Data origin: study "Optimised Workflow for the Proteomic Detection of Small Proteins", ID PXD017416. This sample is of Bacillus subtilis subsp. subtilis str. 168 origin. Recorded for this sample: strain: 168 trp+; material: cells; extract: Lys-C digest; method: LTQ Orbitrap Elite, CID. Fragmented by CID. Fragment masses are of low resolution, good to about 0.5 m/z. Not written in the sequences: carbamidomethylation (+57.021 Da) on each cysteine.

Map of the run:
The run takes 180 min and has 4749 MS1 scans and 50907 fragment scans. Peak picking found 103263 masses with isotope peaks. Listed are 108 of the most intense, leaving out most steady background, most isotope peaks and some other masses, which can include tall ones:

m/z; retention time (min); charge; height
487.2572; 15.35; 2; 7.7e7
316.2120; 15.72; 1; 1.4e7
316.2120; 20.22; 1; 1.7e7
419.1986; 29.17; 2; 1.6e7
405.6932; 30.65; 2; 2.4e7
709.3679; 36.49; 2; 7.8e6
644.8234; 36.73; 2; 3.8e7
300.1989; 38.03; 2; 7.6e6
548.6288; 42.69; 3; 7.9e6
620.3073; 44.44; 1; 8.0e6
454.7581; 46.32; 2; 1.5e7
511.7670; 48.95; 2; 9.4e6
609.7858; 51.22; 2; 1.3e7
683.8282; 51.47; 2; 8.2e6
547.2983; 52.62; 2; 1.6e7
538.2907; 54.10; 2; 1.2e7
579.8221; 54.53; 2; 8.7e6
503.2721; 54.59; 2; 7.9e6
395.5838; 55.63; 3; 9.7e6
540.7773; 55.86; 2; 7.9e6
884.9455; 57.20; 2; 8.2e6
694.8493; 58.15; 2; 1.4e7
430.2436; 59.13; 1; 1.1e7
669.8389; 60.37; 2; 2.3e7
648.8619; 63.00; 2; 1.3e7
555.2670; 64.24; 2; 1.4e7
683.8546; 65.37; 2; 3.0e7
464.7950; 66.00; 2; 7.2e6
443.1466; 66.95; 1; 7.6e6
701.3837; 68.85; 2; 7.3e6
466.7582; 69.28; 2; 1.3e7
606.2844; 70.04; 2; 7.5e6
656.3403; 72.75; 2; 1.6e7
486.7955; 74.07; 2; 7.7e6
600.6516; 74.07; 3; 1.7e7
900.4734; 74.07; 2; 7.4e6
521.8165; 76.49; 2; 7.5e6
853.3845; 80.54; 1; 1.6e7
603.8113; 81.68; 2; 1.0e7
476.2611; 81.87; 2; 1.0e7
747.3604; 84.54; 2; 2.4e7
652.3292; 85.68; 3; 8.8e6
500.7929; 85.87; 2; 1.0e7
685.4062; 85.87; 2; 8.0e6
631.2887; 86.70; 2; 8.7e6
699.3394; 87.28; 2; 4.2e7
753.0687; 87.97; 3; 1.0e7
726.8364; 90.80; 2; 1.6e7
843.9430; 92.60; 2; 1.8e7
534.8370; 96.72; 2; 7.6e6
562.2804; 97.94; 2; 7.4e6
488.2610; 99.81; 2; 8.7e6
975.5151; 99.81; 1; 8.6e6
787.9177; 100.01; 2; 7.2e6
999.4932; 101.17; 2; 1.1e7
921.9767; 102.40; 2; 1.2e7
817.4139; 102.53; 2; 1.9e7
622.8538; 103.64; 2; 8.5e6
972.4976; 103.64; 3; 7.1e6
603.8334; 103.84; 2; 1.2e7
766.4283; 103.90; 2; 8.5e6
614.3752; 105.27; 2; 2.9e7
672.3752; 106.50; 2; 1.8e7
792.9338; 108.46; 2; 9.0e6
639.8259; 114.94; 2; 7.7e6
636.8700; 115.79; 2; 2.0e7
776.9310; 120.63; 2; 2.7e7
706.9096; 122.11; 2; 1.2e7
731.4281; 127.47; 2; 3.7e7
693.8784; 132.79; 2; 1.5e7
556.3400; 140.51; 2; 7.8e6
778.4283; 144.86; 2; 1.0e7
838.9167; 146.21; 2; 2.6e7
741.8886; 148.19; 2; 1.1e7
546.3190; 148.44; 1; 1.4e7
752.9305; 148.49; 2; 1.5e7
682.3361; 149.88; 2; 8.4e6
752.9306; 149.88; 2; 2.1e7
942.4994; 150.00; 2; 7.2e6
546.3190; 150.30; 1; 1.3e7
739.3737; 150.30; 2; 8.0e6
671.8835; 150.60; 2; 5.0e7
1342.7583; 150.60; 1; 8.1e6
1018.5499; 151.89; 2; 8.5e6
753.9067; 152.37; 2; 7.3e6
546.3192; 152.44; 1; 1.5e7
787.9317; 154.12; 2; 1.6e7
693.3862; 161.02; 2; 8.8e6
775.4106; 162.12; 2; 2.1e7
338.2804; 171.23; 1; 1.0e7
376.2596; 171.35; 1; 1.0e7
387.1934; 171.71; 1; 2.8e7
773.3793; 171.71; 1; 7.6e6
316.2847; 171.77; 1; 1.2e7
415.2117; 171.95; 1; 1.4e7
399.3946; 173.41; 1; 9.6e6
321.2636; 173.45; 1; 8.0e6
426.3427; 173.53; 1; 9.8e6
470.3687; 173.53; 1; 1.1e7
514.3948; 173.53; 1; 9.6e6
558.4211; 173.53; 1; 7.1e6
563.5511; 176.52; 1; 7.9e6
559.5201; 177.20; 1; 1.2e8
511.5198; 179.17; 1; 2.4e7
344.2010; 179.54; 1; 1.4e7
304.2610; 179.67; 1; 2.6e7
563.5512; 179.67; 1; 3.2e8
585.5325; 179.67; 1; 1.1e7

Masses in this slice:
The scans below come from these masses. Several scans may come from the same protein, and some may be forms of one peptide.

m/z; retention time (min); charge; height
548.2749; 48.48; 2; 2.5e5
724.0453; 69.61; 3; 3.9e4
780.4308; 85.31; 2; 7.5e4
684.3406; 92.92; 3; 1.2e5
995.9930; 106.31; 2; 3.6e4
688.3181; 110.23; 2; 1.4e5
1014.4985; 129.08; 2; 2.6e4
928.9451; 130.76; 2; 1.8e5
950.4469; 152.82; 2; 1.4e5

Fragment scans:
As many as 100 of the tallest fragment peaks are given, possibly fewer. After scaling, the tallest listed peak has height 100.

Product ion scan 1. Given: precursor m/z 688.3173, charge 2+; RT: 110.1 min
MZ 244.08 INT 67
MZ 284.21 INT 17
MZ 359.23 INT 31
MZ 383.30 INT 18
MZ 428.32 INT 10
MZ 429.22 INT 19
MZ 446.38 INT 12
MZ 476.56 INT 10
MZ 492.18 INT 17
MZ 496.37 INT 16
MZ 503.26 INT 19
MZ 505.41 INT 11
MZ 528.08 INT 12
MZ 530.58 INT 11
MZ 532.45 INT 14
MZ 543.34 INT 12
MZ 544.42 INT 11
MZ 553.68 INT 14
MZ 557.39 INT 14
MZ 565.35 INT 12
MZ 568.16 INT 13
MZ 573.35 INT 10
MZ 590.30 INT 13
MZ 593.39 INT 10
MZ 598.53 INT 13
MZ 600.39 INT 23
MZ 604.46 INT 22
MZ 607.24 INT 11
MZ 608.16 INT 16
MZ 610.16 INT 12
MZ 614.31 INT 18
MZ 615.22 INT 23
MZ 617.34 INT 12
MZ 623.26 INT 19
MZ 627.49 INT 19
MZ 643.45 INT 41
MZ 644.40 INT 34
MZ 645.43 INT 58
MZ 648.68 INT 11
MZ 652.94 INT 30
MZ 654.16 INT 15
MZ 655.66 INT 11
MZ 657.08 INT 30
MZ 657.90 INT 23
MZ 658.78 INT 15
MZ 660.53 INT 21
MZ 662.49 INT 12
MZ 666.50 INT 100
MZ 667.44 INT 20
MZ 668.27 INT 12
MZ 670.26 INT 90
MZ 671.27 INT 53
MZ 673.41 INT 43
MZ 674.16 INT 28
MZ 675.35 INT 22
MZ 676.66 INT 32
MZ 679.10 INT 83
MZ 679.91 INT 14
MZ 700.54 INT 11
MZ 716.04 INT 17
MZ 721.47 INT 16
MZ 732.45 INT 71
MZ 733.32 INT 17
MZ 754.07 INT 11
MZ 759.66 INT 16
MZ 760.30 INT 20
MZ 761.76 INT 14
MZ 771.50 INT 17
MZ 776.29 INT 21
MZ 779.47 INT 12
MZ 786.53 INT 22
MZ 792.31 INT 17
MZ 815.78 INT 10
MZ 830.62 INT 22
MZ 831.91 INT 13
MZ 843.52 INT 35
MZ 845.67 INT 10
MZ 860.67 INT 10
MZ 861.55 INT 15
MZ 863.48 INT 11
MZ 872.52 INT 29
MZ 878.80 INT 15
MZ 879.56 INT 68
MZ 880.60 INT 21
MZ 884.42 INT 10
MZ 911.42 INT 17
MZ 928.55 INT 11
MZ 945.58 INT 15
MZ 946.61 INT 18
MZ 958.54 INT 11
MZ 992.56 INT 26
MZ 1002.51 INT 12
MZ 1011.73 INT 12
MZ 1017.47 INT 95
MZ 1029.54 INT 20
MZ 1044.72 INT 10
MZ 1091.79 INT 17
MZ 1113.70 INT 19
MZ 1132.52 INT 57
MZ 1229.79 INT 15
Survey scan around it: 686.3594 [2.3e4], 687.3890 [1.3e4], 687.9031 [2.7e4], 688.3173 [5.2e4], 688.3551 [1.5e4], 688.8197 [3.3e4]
Assignments: 244.08: y2 +PK, 359.23: y3 +D, 600.39: y5 +QI, 786.53: y6 +W, 843.52: y7 +G, 1029.54: y8 +W, 590.30: b5, 776.29: b6 +W, 1017.47: b8 +QI, 1132.52: b9 +D, 679.10: precursor-H2O 2+
Candidates, best first:
- (+43.01)-SSEWGWQIDPK (prob. 0.85)
- another sequence or form (prob. 0.15)

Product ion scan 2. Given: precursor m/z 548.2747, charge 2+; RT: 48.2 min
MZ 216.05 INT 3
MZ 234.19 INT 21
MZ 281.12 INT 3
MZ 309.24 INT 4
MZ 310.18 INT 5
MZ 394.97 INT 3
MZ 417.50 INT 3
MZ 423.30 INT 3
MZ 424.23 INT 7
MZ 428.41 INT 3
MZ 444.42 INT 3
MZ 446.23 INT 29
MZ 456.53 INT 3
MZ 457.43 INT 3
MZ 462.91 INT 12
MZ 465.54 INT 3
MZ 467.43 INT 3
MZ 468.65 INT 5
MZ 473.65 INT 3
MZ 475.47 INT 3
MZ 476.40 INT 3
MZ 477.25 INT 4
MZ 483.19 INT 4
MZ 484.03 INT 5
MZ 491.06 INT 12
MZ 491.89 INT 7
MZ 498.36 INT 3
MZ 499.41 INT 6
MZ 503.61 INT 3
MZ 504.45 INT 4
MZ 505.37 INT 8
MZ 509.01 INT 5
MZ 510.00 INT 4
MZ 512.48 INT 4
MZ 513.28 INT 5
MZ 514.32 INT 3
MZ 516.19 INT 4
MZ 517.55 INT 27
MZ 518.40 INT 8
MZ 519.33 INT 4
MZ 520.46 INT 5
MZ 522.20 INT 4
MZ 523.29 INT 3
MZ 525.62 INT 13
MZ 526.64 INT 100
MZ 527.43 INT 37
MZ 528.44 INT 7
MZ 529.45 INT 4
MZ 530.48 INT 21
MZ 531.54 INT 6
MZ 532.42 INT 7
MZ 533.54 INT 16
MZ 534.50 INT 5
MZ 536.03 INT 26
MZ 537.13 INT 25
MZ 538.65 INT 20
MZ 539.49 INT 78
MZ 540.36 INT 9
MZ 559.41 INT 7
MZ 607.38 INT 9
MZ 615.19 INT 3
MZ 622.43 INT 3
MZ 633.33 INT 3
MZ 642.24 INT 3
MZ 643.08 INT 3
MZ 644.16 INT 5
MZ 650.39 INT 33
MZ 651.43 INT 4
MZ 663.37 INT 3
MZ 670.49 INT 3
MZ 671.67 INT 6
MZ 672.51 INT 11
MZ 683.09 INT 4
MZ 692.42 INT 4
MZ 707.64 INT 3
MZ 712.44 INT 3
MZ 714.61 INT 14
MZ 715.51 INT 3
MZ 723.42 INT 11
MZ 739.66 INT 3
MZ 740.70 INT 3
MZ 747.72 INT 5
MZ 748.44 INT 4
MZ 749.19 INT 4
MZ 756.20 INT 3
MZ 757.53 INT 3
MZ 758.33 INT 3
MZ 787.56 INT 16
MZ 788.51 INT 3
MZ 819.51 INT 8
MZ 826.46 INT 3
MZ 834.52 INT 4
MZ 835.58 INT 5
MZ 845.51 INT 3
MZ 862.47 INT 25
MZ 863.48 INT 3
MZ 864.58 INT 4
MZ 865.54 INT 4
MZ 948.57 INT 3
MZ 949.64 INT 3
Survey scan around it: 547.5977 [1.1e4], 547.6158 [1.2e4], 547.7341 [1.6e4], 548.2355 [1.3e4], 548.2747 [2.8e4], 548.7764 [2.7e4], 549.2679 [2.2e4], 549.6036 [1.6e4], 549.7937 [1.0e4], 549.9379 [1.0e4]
Assignments: 234.19: y2 +SK, 446.23: y4 +PD, 559.41: y5 +I, 672.51: y6 +I, 787.56: y7 +D, 462.91: y8 2+ +H, 309.24: b3 +(+43.01)-AGH, 424.23: b4 +D, 650.39: b6 +II, 862.47: b8 +PD, 539.49: precursor-H2O 2+, 651.43: b6 iso1, 788.51: y7 iso1, 863.48: b8 iso1
Candidates, best first:
- (+43.01)-AGHDIIPDSK (prob. 0.80)
- another sequence or form (prob. 0.20)

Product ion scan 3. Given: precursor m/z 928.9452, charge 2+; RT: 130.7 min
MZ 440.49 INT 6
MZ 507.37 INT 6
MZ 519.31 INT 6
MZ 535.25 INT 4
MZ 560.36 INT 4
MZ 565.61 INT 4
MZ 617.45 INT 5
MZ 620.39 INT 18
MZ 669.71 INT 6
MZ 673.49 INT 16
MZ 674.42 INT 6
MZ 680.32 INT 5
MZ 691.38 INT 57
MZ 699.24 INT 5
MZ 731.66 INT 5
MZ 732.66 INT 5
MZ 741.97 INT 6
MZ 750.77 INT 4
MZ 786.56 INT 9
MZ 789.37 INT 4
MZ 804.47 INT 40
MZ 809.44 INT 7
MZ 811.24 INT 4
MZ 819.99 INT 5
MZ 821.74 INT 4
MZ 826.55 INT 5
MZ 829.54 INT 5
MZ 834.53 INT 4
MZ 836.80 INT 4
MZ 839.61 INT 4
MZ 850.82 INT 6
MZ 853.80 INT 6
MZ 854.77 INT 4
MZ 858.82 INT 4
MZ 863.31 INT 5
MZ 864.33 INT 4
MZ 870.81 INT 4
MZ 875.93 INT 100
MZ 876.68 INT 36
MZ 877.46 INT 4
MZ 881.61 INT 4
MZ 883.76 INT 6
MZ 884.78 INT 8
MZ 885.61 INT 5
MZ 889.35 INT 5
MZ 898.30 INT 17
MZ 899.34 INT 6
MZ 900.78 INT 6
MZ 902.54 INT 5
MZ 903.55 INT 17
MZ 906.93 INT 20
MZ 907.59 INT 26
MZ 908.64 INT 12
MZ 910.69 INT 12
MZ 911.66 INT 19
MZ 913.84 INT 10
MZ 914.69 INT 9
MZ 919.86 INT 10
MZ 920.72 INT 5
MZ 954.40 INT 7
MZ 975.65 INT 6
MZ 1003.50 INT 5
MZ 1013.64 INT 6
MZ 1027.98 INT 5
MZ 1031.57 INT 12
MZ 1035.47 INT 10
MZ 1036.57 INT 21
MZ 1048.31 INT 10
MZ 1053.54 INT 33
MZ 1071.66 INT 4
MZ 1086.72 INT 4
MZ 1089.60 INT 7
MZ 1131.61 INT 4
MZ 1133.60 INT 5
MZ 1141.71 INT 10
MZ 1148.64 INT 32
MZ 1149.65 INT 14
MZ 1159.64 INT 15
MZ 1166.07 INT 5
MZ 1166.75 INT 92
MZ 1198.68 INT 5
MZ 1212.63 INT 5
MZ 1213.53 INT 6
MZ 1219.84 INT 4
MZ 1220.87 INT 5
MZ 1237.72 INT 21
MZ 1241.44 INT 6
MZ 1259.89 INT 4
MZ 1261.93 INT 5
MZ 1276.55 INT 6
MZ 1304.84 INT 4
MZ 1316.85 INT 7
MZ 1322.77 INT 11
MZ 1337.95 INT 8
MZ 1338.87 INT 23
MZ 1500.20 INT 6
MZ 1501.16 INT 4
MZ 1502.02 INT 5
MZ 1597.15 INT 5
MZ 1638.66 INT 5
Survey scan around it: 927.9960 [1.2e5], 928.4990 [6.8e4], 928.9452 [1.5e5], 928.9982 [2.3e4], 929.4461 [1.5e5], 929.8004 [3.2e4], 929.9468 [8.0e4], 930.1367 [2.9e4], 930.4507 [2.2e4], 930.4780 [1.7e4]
Assignments: 519.31: y5, 620.39: y6 +T, 691.38: y7 +A, 804.47: y8 +I, 903.55: y9 +V, 1031.57: y10 +Q, 1159.64: y11 +Q, 1322.77: y12 +Y, 535.25: b4, 826.55: b6 +YQ, 954.40: b7 +Q, 1053.54: b8 +V, 1166.75: b9 +I, 1237.72: b10 +A, 1013.64: y10-H2O, 1141.71: y11-H2O, 680.32: b5-H2O, 809.44: b6-NH3, 1035.47: b8-H2O, 1036.57: b8-NH3, 1148.64: b9-H2O, 507.37: a4, 919.86: precursor-H2O 2+
Candidates, best first:
- SFNWYQQVIATNGESL (prob. 0.50)
- SFNWYQQVIATNGESI (prob. 0.50)

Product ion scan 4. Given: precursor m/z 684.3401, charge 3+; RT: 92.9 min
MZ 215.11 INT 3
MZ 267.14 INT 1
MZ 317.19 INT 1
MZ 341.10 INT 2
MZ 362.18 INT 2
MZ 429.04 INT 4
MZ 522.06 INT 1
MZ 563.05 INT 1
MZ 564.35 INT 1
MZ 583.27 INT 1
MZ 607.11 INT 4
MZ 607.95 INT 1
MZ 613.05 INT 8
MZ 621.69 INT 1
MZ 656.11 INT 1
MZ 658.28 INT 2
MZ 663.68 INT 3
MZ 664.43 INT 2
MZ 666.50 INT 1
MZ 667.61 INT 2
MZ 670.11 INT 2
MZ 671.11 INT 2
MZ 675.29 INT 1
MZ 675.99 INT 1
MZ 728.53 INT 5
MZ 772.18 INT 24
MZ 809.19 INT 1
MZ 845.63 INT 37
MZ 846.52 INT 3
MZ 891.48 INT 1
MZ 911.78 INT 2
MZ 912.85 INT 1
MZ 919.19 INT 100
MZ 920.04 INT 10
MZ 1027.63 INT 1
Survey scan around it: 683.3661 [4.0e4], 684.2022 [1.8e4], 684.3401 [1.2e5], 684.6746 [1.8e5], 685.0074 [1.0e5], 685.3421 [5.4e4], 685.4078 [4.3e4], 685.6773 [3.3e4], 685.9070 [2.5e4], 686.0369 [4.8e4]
Assignments: 671.11: y12 2+, 728.53: y13 2+ +D, 772.18: y14 2+ +S, 845.63: y15 2+ +F, 919.19: y16 2+ +F, 215.11: b2 +TL
Candidates, best first:
- TLFFSDVQARGAYPGYMK (prob. 0.90)

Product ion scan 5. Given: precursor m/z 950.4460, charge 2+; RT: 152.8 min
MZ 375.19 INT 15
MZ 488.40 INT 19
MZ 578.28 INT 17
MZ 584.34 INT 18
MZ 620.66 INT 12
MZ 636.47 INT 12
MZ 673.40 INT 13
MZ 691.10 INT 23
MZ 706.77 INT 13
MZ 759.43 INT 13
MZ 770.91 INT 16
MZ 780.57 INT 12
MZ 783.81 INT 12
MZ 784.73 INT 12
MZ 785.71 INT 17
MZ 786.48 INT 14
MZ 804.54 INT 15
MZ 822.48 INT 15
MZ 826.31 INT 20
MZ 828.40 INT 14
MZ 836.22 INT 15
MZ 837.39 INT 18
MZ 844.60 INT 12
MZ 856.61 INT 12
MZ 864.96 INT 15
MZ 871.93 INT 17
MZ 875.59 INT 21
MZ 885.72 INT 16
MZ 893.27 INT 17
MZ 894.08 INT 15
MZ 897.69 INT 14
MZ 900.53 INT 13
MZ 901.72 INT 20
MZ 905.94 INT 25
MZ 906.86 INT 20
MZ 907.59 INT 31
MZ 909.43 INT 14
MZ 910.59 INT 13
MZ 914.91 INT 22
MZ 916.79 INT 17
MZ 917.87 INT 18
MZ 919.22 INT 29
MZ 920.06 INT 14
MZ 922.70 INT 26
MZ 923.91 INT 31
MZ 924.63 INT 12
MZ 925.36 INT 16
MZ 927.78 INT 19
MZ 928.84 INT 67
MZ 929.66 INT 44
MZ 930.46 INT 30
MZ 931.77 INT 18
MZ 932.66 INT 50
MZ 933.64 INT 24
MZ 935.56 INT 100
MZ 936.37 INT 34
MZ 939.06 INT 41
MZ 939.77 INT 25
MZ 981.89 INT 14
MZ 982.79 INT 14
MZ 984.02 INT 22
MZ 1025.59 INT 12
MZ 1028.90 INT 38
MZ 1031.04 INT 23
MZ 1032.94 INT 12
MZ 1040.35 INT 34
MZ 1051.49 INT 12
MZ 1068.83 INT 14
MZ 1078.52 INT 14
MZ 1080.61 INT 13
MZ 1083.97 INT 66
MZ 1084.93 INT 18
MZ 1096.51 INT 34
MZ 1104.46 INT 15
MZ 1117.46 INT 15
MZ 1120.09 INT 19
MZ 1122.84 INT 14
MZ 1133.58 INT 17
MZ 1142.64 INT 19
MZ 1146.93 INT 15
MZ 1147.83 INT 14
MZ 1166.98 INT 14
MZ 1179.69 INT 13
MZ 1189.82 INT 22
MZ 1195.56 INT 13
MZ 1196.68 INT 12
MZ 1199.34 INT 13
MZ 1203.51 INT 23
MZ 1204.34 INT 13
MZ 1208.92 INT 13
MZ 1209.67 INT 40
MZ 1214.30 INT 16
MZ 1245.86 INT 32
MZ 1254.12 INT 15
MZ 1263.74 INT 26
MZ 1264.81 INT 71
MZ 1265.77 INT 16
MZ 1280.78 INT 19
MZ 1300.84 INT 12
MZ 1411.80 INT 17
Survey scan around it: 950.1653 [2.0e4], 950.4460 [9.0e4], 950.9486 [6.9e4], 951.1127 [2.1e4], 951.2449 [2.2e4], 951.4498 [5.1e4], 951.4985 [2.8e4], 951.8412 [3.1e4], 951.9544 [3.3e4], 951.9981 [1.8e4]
Assignments: none
Candidates, best first: no reliable match

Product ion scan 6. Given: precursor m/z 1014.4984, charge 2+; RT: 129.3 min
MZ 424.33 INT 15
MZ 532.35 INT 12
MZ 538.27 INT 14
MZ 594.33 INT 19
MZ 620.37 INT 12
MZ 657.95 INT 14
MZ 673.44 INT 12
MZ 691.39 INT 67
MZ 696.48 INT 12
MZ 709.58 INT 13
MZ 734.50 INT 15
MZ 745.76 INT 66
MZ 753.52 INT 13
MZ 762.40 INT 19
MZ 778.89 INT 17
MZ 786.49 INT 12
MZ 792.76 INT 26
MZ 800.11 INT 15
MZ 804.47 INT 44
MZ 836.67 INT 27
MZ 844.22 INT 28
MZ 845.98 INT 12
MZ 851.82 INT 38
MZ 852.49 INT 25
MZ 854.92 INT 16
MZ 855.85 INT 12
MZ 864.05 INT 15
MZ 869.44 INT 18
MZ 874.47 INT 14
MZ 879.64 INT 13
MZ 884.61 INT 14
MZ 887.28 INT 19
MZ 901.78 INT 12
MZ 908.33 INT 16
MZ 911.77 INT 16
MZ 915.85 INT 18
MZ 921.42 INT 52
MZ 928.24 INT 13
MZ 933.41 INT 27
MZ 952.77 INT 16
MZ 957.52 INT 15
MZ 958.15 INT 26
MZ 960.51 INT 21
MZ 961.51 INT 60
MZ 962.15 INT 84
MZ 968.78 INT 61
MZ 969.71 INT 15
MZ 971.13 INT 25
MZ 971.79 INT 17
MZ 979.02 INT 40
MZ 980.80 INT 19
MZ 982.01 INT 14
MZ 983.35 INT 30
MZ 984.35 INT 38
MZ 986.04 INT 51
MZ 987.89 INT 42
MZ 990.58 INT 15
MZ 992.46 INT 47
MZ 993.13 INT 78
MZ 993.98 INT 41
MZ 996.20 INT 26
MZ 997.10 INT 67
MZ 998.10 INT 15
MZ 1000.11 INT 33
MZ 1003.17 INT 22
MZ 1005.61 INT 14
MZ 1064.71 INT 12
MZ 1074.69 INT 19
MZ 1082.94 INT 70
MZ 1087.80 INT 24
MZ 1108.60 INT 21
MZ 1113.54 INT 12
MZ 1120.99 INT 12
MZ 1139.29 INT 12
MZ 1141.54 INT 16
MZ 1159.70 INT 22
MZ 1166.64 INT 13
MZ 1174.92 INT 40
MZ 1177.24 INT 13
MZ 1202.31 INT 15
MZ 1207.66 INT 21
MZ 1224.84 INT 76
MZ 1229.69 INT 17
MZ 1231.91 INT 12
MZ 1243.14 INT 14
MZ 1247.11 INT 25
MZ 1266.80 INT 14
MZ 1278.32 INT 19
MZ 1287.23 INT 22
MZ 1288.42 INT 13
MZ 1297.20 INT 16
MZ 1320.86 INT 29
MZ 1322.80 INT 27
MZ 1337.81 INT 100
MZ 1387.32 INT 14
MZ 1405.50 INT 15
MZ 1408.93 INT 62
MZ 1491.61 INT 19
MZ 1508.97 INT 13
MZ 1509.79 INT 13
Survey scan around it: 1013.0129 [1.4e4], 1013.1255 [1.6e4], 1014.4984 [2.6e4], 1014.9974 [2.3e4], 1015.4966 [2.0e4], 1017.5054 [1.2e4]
Assignments: 620.37: y6, 691.39: y7 +A, 804.47: y8 +I, 1159.70: y11 +QQV, 1322.80: y12 +Y, 1508.97: y13 +W, 869.44: b6, 1224.84: b9 +QQV, 1337.81: b10 +I, 1408.93: b11 +A, 673.44: y7-H2O, 786.49: y8-H2O, 852.49: b6-NH3, 1108.60: b8-NH3, 1207.66: b9-NH3, 1005.61: precursor-H2O 2+
Candidates, best first:
- (+43.01)-KSFNWYQQVIATNGESL (prob. 0.40)
- (+43.01)-KSFNWYQQVIATNGESI (prob. 0.40)
- another sequence or form (prob. 0.20)

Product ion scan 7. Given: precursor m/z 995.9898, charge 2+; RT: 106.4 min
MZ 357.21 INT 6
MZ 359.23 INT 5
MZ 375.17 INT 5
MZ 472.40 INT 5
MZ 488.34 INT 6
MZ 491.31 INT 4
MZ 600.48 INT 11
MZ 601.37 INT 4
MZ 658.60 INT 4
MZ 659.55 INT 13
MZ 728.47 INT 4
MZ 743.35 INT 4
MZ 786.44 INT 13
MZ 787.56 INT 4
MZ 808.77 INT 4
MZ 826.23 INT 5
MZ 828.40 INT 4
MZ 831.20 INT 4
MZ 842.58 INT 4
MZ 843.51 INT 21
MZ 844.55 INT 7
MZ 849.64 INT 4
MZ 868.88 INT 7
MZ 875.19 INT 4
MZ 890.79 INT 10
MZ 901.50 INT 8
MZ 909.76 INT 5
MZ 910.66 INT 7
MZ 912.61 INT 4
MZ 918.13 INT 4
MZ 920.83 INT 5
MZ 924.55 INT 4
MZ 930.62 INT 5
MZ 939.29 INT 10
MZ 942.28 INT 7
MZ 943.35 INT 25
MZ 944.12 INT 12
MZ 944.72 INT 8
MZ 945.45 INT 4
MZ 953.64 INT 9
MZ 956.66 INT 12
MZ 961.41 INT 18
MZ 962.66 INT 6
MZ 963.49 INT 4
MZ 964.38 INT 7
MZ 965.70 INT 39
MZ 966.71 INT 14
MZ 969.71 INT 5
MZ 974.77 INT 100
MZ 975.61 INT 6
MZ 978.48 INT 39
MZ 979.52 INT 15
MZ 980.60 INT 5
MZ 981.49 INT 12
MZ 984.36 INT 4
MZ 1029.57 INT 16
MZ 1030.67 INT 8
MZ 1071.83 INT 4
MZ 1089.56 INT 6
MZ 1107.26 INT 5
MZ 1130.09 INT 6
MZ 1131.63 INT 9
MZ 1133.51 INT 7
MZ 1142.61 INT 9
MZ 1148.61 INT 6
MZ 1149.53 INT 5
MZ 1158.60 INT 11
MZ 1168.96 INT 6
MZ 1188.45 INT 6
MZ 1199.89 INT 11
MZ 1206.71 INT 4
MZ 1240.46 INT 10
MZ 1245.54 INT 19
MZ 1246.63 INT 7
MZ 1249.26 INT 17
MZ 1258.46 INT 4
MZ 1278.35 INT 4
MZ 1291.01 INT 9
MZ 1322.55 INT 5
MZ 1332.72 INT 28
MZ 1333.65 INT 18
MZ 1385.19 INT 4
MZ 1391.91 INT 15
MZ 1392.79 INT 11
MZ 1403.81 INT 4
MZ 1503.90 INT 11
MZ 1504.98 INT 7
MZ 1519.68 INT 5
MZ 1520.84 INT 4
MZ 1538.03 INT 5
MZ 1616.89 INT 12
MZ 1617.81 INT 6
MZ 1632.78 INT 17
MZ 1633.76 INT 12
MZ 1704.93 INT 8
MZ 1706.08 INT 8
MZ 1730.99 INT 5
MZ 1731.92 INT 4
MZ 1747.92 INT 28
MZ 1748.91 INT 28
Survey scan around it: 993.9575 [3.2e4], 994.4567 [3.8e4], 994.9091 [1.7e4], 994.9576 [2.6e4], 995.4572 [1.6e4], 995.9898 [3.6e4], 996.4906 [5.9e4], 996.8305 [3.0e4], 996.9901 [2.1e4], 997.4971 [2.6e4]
Against scan 1, this peptide measures about 615.34 Da heavier. Recurring here: scan 1's y3, y5, y6, y7 and y8. Moved by the same mass: that scan's b8 to 1632.78 (b13 here), b9 to 1747.92 (b14 here).
Assignments: 359.23: y3 +DPK, 472.40: y4 +I, 600.48: y5 +Q, 786.44: y6 +W, 843.51: y7 +G, 1029.57: y8 +W, 1158.60: y9 +E, 1245.54: y10 +S, 1332.72: y11 +S, 1503.90: y12 +K(+43.01), 1616.89: y13 +L, 890.79: y14 2+ +Y, 939.29: y15 2+ +P, 375.17: b3 +NPY, 488.34: b4 +L, 659.55: b5 +K(+43.01), 962.66: b8 +SSE, 1148.61: b9 +W, 1519.68: b12 +GWQ, 1632.78: b13 +I, 1747.92: b14 +D, 357.21: b3-H2O, 728.47: b6-H2O, 945.45: b8-NH3, 1131.63: b9-NH3, 601.37: y5 iso1, 787.56: y6 iso1, 844.55: y7 iso1, 963.49: b8 iso1, 1030.67: y8 iso1, 1149.53: b9 iso1, 1246.63: y10 iso1, 1333.65: y11 iso1, 1504.98: y12 iso1, 1520.84: b12 iso1, 1617.81: y13 iso1, 1633.76: b13 iso1, 1748.91: b14 iso1
Candidates, best first:
- NPYLK(+43.01)SSEWGWQIDPK (prob. 0.90)

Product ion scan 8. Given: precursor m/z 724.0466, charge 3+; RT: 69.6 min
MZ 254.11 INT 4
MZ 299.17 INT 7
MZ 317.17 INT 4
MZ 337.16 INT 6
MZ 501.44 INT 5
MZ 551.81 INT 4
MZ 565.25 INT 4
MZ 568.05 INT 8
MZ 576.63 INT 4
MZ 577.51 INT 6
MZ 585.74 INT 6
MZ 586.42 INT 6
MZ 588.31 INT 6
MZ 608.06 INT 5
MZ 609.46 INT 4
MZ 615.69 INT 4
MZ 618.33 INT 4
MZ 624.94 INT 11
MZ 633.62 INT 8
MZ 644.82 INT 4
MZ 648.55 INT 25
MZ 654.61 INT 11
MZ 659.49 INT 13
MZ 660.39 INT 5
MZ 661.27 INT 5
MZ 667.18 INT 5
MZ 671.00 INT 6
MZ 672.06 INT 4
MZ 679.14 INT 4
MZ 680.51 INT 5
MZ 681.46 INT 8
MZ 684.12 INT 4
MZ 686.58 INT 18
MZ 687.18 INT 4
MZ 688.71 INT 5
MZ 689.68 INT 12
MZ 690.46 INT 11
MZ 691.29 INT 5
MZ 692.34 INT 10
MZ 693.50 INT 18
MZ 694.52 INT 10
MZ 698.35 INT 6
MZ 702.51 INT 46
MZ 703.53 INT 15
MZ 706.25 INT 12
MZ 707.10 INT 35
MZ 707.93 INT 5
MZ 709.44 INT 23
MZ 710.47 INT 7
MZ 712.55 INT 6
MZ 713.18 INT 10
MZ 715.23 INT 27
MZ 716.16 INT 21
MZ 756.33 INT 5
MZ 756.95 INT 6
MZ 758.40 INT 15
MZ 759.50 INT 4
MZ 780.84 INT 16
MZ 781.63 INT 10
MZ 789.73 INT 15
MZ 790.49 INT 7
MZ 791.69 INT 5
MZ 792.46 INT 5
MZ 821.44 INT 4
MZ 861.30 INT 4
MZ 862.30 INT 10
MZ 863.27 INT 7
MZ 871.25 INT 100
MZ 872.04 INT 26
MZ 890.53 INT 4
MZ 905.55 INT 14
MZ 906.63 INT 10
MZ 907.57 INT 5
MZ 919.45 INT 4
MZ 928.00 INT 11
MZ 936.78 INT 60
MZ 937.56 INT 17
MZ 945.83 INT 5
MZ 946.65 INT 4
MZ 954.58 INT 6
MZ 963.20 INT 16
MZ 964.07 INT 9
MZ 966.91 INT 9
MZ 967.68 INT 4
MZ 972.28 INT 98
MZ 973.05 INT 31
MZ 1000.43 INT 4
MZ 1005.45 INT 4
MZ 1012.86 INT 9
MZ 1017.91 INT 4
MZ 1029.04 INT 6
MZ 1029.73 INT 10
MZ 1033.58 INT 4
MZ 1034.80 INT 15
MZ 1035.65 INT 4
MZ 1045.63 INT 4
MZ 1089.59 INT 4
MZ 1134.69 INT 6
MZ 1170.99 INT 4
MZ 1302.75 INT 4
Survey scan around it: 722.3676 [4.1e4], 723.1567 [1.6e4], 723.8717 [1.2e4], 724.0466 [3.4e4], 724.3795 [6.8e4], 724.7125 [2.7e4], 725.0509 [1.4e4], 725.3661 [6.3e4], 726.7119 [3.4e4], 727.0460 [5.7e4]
Assignments: 317.17: y3 +AVK, 501.44: y5 +AL, 588.31: y6 +S, 659.49: y7 +A, 758.40: y8 +V, 905.55: y9 +F, 1033.58: y10 +Q, 654.61: y12 2+ +HH, 789.73: y15 2+ +QAA, 936.78: y17 2+ +MY, 972.28: y18 2+ +A, 648.55: y18 3+, 1029.04: y19 2+ +N, 686.58: y19 3+, 792.46: b7, 1000.43: b9 +AH, 707.10: b12 2+ +HQF, 756.33: b13 2+ +V, 1012.86: b19 2+, 871.25: y16 2+ or b16 2+, 963.20: b18 2+ or y18-H2O 2+, 660.39: y7 iso1, 759.50: y8 iso1, 906.63: y9 iso1
Candidates, best first:
- LNAMYQAAHHQFVASALAVK (prob. 0.99)

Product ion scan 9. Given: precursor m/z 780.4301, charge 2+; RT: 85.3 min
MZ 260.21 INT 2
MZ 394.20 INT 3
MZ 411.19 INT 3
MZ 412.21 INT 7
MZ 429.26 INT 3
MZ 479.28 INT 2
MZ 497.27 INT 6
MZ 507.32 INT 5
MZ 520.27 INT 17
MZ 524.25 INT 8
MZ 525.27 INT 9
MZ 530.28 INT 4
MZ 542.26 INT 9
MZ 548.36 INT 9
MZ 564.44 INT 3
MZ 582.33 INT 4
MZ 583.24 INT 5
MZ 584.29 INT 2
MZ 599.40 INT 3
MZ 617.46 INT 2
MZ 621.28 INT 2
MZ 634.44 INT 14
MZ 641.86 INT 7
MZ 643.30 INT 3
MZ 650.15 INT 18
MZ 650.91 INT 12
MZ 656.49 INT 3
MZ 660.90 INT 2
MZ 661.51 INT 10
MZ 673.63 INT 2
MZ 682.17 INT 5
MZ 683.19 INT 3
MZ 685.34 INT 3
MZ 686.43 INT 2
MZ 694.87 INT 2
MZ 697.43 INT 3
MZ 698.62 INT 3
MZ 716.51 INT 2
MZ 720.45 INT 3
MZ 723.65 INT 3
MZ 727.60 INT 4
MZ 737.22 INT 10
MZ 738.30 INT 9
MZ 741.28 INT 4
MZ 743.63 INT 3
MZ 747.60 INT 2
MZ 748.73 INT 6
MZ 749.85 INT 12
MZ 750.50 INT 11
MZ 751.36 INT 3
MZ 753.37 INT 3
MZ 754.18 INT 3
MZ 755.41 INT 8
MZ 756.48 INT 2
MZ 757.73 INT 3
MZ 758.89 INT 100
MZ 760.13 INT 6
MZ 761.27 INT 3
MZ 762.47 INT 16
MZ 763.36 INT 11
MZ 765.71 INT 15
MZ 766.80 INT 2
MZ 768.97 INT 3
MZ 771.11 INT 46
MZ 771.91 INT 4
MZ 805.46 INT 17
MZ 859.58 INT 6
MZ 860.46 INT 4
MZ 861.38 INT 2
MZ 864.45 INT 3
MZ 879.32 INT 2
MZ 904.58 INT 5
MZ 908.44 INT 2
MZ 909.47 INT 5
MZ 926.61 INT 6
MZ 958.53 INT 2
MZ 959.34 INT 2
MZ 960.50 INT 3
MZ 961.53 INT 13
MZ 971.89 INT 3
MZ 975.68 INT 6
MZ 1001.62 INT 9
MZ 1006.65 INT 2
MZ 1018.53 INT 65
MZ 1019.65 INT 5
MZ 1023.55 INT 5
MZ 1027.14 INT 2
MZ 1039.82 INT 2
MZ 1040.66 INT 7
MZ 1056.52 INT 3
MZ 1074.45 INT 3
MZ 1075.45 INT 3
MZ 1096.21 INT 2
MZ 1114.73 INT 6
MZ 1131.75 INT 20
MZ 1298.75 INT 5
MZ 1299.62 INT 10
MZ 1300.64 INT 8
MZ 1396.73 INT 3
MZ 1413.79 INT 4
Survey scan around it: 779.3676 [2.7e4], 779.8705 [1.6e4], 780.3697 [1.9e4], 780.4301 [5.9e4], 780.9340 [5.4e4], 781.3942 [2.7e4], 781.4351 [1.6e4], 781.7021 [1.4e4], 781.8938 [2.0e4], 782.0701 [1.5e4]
Assignments: 260.21: y2 +LK, 520.27: y4 +PY, 634.44: y5 +N, 805.46: y6 +K(+43.01), 904.58: y7 +V, 961.53: y8 +G, 1018.53: y9 +G, 1131.75: y10 +L, 429.26: b5, 542.26: b6 +L, 599.40: b7 +G, 755.41: b9 +GV, 926.61: b10 +K(+43.01), 1040.66: b11 +N, 1413.79: b14 +PYL, 1001.62: y9-NH3, 411.19: b5-H2O, 412.21: b5-NH3, 524.25: b6-H2O, 525.27: b6-NH3, 582.33: b7-NH3, 908.44: b10-H2O, 909.47: b10-NH3, 1023.55: b11-NH3, 1396.73: b14-NH3, 771.11: precursor-H2O 2+, 756.48: b9 iso1, 1019.65: y9 iso1
Candidates, best first:
- SGGNLLGGVK(+43.01)NPYLK (prob. 0.90)

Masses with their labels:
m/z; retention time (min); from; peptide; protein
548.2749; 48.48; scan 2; (+43.01)-AGHDIIPDSK (uncertain); bglH, if the peptide is right
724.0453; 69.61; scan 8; LNAMYQAAHHQFVASALAVK; bglH
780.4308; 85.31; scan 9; SGGNLLGGVK(+43.01)NPYLK; bglH
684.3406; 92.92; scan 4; TLFFSDVQARGAYPGYMK; bglH
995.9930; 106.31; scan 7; NPYLK(+43.01)SSEWGWQIDPK; bglH
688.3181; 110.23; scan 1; (+43.01)-SSEWGWQIDPK; bglH
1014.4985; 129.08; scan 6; (+43.01)-KSFNWYQQVIATNGESL (only a guess); bglH, if the peptide is right
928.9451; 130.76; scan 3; SFNWYQQVIATNGESL (I or L uncertain); bglH
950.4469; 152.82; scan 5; unlabelled; -

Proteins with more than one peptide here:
- Scans 1, 3, 4, 7, 8 and 9: 6 peptides of Aryl-phospho-beta-D-glucosidase BglH (bglH, P40740). These scans cover residues 198-217, 257-274, 322-347 and 454-469 of its 469 residues. Scans 2 and 6 may belong here too.